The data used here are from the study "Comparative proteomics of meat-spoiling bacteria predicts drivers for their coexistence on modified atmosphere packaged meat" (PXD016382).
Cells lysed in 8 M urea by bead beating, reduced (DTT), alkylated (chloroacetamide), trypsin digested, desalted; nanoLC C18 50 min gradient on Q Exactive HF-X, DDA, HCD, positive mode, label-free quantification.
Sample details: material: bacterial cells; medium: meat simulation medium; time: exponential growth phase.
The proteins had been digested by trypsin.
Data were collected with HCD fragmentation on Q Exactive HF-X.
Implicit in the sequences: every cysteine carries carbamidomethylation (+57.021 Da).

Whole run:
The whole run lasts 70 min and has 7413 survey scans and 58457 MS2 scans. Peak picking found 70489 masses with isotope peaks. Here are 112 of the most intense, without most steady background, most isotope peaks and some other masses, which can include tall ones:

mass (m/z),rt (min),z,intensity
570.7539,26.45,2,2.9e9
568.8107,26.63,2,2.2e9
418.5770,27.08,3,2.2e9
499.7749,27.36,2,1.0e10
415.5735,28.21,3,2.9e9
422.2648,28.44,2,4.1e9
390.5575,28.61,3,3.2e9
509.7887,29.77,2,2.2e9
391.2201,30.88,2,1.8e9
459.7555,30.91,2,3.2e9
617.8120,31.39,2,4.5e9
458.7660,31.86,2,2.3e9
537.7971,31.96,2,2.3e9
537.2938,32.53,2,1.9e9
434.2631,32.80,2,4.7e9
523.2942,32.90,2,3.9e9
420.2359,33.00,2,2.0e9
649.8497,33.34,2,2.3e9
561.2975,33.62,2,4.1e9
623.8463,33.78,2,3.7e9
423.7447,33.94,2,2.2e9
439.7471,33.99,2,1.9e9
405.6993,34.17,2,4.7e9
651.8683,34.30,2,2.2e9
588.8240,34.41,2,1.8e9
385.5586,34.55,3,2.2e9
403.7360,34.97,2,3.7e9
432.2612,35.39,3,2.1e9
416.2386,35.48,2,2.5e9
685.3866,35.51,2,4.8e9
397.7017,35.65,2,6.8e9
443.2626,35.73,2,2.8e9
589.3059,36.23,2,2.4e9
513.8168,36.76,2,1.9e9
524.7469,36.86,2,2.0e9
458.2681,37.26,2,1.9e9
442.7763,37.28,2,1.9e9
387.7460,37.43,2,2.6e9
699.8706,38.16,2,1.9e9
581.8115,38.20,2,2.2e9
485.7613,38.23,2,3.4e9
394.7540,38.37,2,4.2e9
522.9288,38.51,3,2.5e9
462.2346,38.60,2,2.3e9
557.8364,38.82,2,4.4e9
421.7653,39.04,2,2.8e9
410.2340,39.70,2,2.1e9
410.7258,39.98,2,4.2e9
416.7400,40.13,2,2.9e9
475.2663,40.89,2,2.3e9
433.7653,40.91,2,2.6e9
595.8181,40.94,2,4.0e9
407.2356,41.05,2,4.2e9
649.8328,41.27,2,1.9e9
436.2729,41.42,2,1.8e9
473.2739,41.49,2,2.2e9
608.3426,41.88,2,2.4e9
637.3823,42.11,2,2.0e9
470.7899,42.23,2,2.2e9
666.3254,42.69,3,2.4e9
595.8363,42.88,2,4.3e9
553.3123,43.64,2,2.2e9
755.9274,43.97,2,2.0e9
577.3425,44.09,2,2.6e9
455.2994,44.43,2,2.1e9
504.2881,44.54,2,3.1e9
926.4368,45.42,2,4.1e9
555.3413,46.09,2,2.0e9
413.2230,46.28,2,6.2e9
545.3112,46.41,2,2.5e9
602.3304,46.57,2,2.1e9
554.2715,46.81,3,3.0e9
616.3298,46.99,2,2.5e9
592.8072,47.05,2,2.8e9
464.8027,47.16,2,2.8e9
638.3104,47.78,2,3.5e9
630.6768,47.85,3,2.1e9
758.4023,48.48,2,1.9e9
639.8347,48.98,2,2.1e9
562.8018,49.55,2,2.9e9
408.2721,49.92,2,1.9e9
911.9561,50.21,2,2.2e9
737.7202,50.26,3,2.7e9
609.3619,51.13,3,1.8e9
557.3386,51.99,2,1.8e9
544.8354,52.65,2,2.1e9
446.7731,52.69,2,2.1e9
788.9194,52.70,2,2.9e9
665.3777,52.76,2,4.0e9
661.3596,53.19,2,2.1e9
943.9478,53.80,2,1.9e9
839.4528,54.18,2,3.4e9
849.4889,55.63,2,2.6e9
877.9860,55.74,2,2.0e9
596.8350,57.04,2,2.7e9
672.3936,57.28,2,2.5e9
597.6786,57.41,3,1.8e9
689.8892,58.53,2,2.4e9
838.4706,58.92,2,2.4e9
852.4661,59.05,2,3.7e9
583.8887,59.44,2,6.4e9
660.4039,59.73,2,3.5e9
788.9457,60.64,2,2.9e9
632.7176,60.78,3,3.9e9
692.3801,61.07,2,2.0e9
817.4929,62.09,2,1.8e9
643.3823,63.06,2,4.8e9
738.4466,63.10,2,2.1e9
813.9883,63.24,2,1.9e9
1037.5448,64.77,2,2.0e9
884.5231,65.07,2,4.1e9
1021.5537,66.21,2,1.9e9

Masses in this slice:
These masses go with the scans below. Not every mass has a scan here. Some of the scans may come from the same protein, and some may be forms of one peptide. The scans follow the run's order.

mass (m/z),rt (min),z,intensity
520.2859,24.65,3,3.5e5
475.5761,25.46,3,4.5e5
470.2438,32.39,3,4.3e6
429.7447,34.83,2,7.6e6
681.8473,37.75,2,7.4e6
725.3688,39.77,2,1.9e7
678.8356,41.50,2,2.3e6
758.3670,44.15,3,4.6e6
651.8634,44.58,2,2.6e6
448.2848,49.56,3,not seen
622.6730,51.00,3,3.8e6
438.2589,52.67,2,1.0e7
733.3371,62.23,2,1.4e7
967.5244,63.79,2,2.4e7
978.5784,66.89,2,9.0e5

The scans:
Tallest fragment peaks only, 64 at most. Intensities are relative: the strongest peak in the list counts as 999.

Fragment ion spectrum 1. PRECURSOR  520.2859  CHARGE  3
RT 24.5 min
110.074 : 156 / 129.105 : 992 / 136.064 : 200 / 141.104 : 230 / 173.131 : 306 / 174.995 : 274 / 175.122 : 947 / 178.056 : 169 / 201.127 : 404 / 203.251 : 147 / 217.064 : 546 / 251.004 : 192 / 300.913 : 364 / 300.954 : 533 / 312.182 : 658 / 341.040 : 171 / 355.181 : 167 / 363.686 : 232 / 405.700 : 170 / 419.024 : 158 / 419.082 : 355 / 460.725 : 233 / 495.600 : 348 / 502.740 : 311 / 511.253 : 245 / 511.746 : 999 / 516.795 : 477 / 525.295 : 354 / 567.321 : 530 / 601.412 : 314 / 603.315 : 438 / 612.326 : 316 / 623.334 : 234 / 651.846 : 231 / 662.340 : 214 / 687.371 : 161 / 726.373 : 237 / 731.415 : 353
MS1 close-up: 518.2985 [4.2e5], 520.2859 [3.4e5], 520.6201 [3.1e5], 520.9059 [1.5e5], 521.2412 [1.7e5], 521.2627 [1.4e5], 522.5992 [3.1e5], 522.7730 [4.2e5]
Peptide: unassigned

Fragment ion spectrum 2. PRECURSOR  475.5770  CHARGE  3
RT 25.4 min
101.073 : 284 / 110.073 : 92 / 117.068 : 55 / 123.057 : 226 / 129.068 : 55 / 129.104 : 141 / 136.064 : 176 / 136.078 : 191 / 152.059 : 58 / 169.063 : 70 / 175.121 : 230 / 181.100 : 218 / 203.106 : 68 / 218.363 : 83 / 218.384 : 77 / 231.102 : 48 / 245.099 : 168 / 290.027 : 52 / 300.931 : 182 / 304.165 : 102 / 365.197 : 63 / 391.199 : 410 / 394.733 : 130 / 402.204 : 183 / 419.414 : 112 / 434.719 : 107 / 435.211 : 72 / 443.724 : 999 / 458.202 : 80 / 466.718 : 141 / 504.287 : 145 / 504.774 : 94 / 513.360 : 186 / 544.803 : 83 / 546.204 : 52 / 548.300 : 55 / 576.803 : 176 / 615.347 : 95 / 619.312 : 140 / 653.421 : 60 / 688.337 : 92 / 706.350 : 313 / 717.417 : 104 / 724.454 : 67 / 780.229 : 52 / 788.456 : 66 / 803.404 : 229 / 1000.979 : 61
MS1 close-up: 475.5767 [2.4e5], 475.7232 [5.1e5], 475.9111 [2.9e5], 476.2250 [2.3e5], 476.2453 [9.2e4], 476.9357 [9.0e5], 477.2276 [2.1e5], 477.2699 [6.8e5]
Peptide: GSQGSGYAGM[+15.9949]PIKR
Estimated probability: 90%
Peak annotations: imm. Q (101.07), a2 (117.07), imm. Y (136.08), y1 (175.12), y7^2+ (394.73), y9^2+ (504.77), y4 (513.36), y11-64^2+ (544.80), y11^2+ (576.80), y6-64 (653.42), y6 (717.42), y7-64 (724.45), y7 (788.46)

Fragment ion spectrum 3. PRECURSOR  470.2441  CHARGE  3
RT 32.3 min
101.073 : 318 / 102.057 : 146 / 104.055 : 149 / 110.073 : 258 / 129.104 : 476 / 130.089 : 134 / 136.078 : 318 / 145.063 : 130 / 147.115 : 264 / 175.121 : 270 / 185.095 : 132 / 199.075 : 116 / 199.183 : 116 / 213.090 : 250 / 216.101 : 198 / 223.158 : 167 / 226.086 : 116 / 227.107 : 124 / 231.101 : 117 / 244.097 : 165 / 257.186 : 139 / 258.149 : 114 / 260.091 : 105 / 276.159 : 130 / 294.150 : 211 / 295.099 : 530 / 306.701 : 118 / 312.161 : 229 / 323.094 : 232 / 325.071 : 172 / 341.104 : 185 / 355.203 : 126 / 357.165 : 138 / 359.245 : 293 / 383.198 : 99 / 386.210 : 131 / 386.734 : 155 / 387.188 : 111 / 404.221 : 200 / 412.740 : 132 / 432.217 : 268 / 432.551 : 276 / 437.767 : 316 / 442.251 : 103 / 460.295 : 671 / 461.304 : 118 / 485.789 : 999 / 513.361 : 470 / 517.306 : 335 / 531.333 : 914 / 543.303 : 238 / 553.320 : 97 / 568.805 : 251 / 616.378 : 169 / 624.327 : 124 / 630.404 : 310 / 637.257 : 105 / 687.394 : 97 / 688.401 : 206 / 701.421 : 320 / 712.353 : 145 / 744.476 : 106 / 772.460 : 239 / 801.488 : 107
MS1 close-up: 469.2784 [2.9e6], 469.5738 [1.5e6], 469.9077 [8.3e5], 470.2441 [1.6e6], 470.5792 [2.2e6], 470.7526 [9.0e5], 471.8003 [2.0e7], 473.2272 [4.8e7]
Compared with scan 2, the neutral mass is about 16.00 Da lighter. The peaks in common include that scan's y1 and y4. Shifted by that mass, divided by the ion's charge: scan 2's y6 to 701.42, y7 to 772.46, y7^2+ to 386.73, y11^2+ to 568.81.
Peptide: GSQGSGYAGMPIKR
Estimated probability: 90%
Peak annotations: imm. Q (101.07), imm. M (104.06), imm. Y (136.08), b2 (145.06), y1 (175.12), y7^2+ (386.73), y4 (513.36), y11^2+ (568.81), y12-17^2+ (624.33), y6 (701.42), y7 (772.46)

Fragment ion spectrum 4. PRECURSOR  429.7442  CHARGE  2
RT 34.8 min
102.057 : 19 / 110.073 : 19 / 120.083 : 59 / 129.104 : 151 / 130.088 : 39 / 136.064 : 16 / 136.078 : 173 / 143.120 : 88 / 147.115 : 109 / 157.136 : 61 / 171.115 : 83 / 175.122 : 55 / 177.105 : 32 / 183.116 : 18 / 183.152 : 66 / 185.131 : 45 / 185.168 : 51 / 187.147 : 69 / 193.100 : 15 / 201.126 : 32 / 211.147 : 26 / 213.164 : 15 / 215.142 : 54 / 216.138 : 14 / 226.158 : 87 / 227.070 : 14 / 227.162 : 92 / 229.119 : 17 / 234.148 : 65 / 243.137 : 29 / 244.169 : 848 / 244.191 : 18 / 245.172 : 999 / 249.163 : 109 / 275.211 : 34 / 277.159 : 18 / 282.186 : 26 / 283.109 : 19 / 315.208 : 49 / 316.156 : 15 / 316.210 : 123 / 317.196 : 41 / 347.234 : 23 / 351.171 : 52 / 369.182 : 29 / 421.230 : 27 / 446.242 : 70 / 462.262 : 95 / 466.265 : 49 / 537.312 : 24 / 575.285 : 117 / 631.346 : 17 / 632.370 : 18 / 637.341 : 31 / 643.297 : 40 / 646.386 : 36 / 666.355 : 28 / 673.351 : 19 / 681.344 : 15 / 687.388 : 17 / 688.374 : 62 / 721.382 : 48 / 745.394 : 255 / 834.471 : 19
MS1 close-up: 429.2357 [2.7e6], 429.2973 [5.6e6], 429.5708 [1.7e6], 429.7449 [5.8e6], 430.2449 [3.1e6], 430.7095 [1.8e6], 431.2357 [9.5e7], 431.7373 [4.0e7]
Peptide: IGLEEAAR
Estimated probability: 99%
Peak annotations: imm. E (102.06), a2 (143.12), b2 (171.12), y1 (175.12), y3 (317.20), precursor-17^2+ (421.23), y4 (446.24), y5 (575.29), b7-18 (666.36), y6 (688.37), y7 (745.39)

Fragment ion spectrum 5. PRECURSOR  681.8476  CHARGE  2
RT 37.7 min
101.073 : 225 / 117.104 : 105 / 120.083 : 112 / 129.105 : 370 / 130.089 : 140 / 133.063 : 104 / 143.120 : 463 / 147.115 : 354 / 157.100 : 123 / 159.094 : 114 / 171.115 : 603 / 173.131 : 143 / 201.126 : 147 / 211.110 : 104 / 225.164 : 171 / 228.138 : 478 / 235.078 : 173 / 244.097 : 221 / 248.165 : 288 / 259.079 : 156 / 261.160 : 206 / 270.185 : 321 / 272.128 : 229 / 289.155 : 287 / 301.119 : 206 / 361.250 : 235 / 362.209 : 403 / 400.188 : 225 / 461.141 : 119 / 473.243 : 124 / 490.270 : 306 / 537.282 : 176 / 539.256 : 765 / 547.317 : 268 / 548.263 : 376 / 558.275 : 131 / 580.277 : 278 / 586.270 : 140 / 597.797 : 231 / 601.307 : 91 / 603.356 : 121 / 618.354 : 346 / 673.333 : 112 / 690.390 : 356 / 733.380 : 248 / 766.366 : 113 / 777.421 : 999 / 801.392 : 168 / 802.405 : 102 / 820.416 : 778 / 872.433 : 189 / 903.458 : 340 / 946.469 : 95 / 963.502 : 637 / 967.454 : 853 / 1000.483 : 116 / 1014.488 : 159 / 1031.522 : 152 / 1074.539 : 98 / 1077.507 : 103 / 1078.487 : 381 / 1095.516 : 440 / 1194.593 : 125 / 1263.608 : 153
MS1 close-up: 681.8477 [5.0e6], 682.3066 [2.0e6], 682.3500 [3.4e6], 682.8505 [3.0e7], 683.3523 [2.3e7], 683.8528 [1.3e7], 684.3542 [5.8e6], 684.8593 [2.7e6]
Peptide: VGDQWSSIQTNK
Estimated probability: 99%
Peak annotations: imm. Q (101.07), a2 (129.11), y1-17 (130.09), y1 (147.12), b2 (157.10), imm. W (159.09), y2 (261.16), b3 (272.13), GDQ internal (301.12), y3 (362.21), b4 (400.19), y4-17 (473.24), y4 (490.27), y9-18^2+ (537.28), a5 (558.28), b5 (586.27), y5 (603.36), precursor-17^2+ (673.33), y6 (690.39), y7 (777.42), y8-17 (946.47), y8 (963.50), y9-17 (1074.54), y11 (1263.61)

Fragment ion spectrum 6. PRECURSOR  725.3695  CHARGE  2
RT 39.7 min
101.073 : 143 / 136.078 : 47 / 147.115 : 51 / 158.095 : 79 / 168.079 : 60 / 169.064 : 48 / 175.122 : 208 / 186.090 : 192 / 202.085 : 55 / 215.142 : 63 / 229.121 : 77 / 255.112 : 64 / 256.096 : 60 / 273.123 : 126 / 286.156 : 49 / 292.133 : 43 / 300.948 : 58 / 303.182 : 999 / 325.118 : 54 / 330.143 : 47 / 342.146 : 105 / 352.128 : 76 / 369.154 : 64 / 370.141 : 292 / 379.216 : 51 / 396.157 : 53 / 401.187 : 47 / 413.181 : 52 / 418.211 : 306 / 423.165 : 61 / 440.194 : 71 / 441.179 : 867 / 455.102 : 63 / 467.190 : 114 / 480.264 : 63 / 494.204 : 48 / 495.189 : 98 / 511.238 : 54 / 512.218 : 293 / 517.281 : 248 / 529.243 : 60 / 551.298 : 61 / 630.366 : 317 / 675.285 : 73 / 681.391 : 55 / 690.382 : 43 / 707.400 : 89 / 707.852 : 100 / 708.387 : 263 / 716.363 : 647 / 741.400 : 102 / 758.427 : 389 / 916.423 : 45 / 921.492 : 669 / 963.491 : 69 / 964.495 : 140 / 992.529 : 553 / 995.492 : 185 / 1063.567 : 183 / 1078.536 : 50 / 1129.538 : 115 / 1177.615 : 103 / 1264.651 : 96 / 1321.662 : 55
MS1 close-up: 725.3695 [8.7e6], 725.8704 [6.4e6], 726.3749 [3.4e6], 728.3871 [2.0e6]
Peptide: QGSNAAYQLVDQR
Estimated probability: 99%
Peak annotations: a1 (101.07), imm. Y (136.08), a2 (158.10), b2-18 (168.08), b2-17 (169.06), y1 (175.12), b2 (186.09), SN internal (202.09), b3-18 (255.11), b3-17 (256.10), b3 (273.12), y2-17 (286.16), YQ internal (292.13), y2 (303.18), GSNA internal (330.14), b4-18 (369.15), b4-17 (370.14), y3-17 (401.19), y3 (418.21), b5-18 (440.19), b5-17 (441.18), b6-18 (511.24), b6-17 (512.22), y4 (517.28), b6 (529.24), y5 (630.37), b7-17 (675.29), precursor-18^2+ (716.36), y6-17 (741.40), y6 (758.43), b9-17 (916.42), y7 (921.49), y8 (992.53), y9 (1063.57), b11-18 (1129.54), y10 (1177.62), y11 (1264.65), y12 (1321.66)

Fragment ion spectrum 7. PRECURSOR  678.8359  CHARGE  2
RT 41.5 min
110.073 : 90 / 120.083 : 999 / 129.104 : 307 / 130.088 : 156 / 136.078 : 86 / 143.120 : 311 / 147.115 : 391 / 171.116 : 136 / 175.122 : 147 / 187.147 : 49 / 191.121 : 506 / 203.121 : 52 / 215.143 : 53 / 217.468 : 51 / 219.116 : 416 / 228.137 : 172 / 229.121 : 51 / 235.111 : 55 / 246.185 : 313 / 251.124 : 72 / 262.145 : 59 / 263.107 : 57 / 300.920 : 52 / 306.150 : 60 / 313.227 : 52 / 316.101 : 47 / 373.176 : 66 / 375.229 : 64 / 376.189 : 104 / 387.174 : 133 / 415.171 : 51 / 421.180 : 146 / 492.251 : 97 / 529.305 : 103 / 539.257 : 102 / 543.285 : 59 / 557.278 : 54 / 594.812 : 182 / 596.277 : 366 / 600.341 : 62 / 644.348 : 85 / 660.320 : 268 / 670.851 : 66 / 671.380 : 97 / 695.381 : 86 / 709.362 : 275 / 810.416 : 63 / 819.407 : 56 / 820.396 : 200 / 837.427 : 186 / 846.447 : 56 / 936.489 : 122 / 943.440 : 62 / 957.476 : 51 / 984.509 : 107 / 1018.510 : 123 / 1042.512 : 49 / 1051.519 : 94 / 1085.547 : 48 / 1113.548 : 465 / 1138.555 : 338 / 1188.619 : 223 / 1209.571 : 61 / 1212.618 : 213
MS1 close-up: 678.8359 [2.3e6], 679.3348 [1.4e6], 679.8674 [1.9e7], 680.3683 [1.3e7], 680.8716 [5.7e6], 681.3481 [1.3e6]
Peptide: GYEAVQVGYQDK
Estimated probability: 90%
Peak annotations: y1-18 (129.10), y1-17 (130.09), imm. Y (136.08), y1 (147.12), y2 (262.15), y3-17 (373.18), b4 (421.18), y6 (709.36), y7-18 (819.41), y7-17 (820.40), y7 (837.43), y8 (936.49)

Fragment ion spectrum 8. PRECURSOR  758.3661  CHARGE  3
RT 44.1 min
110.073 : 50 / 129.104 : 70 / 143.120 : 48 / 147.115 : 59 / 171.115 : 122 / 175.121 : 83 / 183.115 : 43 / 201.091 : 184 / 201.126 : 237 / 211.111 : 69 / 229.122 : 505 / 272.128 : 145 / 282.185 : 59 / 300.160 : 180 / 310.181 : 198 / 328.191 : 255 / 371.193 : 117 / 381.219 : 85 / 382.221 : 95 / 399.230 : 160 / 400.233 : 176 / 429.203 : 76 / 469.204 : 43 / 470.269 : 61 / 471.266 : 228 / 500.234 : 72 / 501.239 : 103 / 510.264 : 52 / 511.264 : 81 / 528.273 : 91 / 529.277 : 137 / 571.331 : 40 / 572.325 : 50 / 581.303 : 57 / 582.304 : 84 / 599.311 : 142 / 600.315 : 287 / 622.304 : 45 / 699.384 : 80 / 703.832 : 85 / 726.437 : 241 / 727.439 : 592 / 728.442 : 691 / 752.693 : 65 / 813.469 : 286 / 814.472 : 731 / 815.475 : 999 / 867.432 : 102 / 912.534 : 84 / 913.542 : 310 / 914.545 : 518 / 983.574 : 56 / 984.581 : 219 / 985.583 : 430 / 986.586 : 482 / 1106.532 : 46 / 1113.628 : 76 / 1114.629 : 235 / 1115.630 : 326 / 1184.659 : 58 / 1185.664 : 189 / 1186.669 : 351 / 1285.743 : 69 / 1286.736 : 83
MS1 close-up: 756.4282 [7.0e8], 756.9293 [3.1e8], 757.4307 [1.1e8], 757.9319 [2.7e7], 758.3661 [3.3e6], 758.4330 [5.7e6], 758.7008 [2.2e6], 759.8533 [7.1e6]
Peptide: KN[-17.0265]GADAVIDYHDNMTEQLQK
Estimated probability: 30%
Alternative assignments: anything else (prob. 70%)
Peak annotations: imm. H (110.07), y1-18 (129.10), y1 (147.12), y10^2+ (622.30), y11^2+ (703.83), precursor-17^3+ (752.69), b9 (867.43), y9 (1106.53)

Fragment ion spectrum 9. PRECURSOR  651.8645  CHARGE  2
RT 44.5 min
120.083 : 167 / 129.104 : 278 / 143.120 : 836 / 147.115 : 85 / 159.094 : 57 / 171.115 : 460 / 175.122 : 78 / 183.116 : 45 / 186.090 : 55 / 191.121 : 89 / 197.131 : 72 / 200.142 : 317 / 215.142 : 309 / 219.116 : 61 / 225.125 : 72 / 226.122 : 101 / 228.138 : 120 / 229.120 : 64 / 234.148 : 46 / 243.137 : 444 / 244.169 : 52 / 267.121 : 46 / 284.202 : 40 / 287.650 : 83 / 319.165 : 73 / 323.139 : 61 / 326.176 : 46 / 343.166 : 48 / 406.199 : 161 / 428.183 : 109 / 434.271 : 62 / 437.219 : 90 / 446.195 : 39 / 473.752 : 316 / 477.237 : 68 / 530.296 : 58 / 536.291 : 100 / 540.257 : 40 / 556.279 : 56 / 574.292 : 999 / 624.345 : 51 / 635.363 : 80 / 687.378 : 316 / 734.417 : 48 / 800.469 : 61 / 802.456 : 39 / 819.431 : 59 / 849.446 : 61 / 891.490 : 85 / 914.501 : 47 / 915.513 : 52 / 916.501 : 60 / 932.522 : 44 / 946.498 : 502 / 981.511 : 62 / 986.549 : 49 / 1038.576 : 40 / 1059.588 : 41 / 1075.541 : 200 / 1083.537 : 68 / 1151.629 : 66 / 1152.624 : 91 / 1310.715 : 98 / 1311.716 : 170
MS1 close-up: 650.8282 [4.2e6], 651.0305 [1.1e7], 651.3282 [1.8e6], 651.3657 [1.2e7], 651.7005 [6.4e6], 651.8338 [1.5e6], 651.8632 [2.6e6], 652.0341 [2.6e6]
Peptide: ELLPDNSVSISK picked at isotope +1
Estimated probability: 99%
Peak annotations: y1-18 (129.10), y1 (147.12), a2 (215.14), b2-18 (225.13), y2 (234.15), b2 (243.14), LPD internal (326.18), y4 (434.27), y9^2+ (473.75), y10^2+ (530.30), y7 (734.42), y8 (849.45), y9 (946.50), y10 (1059.59)

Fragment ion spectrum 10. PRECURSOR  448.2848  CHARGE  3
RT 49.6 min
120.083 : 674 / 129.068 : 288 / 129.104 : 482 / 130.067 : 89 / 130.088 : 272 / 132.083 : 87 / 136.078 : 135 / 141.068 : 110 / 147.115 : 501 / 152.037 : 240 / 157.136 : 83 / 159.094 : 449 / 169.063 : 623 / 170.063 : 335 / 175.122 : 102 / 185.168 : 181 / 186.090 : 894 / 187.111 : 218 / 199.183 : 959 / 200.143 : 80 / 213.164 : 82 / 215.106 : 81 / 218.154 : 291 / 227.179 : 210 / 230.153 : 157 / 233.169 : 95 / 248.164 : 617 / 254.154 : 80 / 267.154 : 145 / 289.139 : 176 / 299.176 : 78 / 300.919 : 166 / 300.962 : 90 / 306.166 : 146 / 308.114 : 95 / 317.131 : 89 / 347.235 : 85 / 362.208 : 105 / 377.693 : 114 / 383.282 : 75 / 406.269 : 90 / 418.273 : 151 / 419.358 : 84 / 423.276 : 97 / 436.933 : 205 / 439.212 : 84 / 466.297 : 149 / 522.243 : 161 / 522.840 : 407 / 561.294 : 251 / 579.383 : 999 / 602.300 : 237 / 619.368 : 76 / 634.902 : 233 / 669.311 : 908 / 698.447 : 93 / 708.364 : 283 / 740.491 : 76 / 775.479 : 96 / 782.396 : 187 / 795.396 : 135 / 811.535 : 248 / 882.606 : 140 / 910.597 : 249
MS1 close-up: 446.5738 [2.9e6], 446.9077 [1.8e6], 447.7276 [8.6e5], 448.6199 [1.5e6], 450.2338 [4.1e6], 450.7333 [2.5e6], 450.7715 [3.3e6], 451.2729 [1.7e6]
Peptide: GQLIRPFLAVTK
Estimated probability: 99%
Peak annotations: imm. F (120.08), y1-18 (129.10), y1-17 (130.09), y1 (147.12), b2-17 (169.06), b2 (186.09), y2-18 (230.15), y2 (248.16), b3 (299.18), y3 (347.24), LIR internal (383.28), y4 (418.27), y8^2+ (466.30), y9^2+ (522.84), y10^2+ (579.38), y11-17^2+ (634.90), y7 (775.48)

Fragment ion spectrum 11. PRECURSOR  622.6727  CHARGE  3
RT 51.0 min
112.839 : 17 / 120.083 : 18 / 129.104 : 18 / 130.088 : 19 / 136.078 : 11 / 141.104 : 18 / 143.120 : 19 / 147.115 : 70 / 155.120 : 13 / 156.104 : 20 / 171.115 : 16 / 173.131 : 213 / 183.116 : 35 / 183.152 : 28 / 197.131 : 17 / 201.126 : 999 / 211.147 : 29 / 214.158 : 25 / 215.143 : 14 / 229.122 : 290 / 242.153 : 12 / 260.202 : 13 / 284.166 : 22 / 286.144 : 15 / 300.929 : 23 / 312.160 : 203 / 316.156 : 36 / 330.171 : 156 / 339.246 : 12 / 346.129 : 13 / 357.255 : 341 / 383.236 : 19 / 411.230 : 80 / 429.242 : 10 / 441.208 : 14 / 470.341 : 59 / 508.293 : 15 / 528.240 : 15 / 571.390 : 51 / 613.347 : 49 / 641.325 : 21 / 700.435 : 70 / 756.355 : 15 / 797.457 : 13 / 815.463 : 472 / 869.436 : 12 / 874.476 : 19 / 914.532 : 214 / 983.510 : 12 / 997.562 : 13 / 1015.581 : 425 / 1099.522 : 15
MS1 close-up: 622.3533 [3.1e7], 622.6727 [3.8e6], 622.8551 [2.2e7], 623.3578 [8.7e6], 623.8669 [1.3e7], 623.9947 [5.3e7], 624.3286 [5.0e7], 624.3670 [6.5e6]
Peptide: QLPTTLISAADNTVEHR
Estimated probability: 60%
Alternative assignments: anything else (prob. 40%)
Peak annotations: a2 (214.16), b2 (242.15), y5 (641.33), y10 (1099.52)

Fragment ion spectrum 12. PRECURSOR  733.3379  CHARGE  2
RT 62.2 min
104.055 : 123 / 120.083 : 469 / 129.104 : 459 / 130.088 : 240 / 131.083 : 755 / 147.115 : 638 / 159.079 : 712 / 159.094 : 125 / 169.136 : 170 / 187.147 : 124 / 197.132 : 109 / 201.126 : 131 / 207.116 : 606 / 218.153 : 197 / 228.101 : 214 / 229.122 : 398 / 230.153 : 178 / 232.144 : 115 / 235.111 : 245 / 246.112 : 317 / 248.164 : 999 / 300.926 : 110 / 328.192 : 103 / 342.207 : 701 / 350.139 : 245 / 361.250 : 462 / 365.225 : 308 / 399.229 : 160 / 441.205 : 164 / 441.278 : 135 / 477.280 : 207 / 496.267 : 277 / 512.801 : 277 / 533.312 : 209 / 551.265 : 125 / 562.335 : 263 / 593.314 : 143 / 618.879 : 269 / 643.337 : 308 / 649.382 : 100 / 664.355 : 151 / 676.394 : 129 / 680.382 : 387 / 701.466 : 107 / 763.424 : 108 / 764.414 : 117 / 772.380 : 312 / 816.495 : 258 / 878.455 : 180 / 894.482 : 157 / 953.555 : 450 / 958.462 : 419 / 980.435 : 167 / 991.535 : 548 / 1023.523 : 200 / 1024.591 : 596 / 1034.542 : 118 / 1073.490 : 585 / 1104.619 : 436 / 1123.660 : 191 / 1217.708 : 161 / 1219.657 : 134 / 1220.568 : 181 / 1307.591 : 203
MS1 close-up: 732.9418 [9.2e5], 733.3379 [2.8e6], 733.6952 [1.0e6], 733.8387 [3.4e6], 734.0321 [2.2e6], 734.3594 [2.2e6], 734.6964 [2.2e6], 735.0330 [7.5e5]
Peptide: SASFDWEFMFAK
Estimated probability: 99%
Peak annotations: imm. M (104.06), imm. F (120.08), y1-18 (129.10), y1-17 (130.09), a2 (131.08), y1 (147.12), b2 (159.08), imm. W (159.09), y2-17 (201.13), y2 (218.15), b3-18 (228.10), b3 (246.11), SFD internal (350.14), y3 (365.23), y4 (496.27), y5 (643.34), y6 (772.38), y7 (958.46), y8 (1073.49), y9 (1220.57), y10 (1307.59)

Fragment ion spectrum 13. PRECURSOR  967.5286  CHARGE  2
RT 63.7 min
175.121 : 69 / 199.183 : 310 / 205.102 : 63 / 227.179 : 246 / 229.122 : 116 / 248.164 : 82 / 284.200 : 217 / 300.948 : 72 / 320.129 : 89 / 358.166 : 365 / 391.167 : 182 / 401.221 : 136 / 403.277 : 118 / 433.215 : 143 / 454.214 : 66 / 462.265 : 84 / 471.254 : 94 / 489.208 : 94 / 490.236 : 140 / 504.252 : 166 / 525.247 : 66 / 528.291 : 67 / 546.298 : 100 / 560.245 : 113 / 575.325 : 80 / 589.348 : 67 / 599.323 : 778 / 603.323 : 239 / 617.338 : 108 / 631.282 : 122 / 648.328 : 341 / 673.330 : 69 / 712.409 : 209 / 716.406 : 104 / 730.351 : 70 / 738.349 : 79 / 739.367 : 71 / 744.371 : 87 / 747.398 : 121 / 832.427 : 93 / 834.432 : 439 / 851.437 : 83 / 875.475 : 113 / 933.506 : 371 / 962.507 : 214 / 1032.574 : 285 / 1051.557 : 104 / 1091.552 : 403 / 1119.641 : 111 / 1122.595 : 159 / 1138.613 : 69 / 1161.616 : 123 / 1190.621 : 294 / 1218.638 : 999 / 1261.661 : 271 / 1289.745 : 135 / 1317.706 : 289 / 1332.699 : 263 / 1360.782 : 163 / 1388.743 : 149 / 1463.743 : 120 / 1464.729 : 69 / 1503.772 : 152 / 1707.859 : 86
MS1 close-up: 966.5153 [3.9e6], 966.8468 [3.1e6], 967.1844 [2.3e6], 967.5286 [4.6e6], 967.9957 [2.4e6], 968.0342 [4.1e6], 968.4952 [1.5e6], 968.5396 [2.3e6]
Peptide: ILGFDAVGEVVSVGEDVTK
Estimated probability: 99%
Peak annotations: a2 (199.18), GF internal (205.10), b2 (227.18), EV internal (229.12), y2 (248.16), b3 (284.20), GFD internal (320.13), GFDA internal (391.17), LGFD internal (433.22), y4 (462.27), b5-18 (528.29), b5 (546.30), b6-18 (599.32), b6 (617.34), y6 (648.33), b7 (716.41), y7 (747.40), y8 (834.43), y9 (933.51), y10 (1032.57), y11 (1161.62), y12 (1218.64), y13 (1317.71), y14 (1388.74), y15 (1503.77), y17 (1707.86)

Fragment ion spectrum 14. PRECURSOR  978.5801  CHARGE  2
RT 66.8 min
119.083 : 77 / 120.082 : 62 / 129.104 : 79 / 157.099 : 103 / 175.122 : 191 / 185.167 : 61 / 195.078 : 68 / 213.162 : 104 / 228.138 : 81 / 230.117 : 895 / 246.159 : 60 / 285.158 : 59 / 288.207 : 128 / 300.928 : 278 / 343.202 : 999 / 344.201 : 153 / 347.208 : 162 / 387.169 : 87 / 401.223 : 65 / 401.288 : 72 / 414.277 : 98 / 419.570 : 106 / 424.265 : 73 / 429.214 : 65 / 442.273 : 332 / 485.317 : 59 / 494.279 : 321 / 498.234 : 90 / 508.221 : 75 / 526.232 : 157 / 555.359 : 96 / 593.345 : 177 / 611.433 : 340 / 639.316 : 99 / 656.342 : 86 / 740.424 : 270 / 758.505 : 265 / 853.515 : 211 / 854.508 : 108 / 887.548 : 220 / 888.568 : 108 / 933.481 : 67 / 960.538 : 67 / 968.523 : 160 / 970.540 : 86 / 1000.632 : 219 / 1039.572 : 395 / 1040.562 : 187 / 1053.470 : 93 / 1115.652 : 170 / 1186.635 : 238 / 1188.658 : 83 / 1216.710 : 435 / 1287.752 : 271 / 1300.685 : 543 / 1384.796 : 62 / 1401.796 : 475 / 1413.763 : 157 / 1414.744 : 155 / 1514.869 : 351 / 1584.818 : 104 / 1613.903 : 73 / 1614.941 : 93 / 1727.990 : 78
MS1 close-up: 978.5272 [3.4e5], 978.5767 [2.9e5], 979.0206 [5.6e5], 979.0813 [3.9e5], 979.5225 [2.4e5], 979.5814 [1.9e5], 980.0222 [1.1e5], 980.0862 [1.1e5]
Peptide: TQLVLNATDIEFPLIIR
Estimated probability: 99%
Peak annotations: imm. F (120.08), y1 (175.12), LV-28 internal (185.17), LV internal (213.16), b2 (230.12), y2 (288.21), b3 (343.20), y3 (401.29), a4 (414.28), b4-18 (424.27), b4 (442.27), b5 (555.36), y5 (611.43), y6 (758.51), y7 (887.55), y8 (1000.63), y9 (1115.65), y10 (1216.71), y11 (1287.75), y12 (1401.80), y13 (1514.87)
Likely co-fragmented peptide: GVAGSGNINFADLFVFTAR, charge 2, m/z 978.52; its peaks: b2 (157.10), b3 (228.14), y2 (246.16), b4 (285.16), y3 (347.21), b6 (429.21), y4 (494.28), y5 (593.35), b8 (656.34), y6 (740.42), y9 (1039.57), y10 (1186.64), y11 (1300.69)

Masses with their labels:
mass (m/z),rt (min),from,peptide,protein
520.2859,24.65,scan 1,unknown,-
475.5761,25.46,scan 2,GSQGSGYAGM[+15.9949]PIKR,tilS
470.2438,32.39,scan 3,GSQGSGYAGMPIKR,tilS
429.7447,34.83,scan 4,IGLEEAAR,tilS
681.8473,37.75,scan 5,VGDQWSSIQTNK,ylqD
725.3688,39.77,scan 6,QGSNAAYQLVDQR,Zinc-type alcohol dehydrogenase-like protein (A0A1D2K872)
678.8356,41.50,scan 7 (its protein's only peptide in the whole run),GYEAVQVGYQDK,rplC (rests on one peptide)
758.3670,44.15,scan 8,KN[-17.0265]GADAVIDYHDNMTEQLQK (only a guess),"Zinc-type alcohol dehydrogenase-like protein (A0A1D2K872), if the peptide is right"
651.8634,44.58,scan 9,ELLPDNSVSISK picked at isotope +1,tilS
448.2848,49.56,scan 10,GQLIRPFLAVTK,tilS
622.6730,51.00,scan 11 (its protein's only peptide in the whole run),QLPTTLISAADNTVEHR (uncertain),"iolB, if the peptide is right (rests on one peptide)"
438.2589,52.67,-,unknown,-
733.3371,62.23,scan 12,SASFDWEFMFAK,Zinc-type alcohol dehydrogenase-like protein (A0A1D2K872)
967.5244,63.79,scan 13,ILGFDAVGEVVSVGEDVTK,Zinc-type alcohol dehydrogenase-like protein (A0A1D2K872)
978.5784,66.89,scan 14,TQLVLNATDIEFPLIIR,tilS

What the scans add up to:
- Scans 2, 3, 4, 9, 10 and 14: 5 peptides of tRNA(Ile)-lysidine synthase (tilS, A0A1D2LGT6). These scans cover residues 97-104, 143-156, 161-172, 279-290 and 371-387 of its 462 residues.
- Scans 6, 12 and 13: 3 peptides of Zinc-type alcohol dehydrogenase-like protein (CNY62_09460, A0A1D2K872). These scans cover residues 67-85, 101-113 and 267-278 of its 347 residues. Scan 8 may belong here too.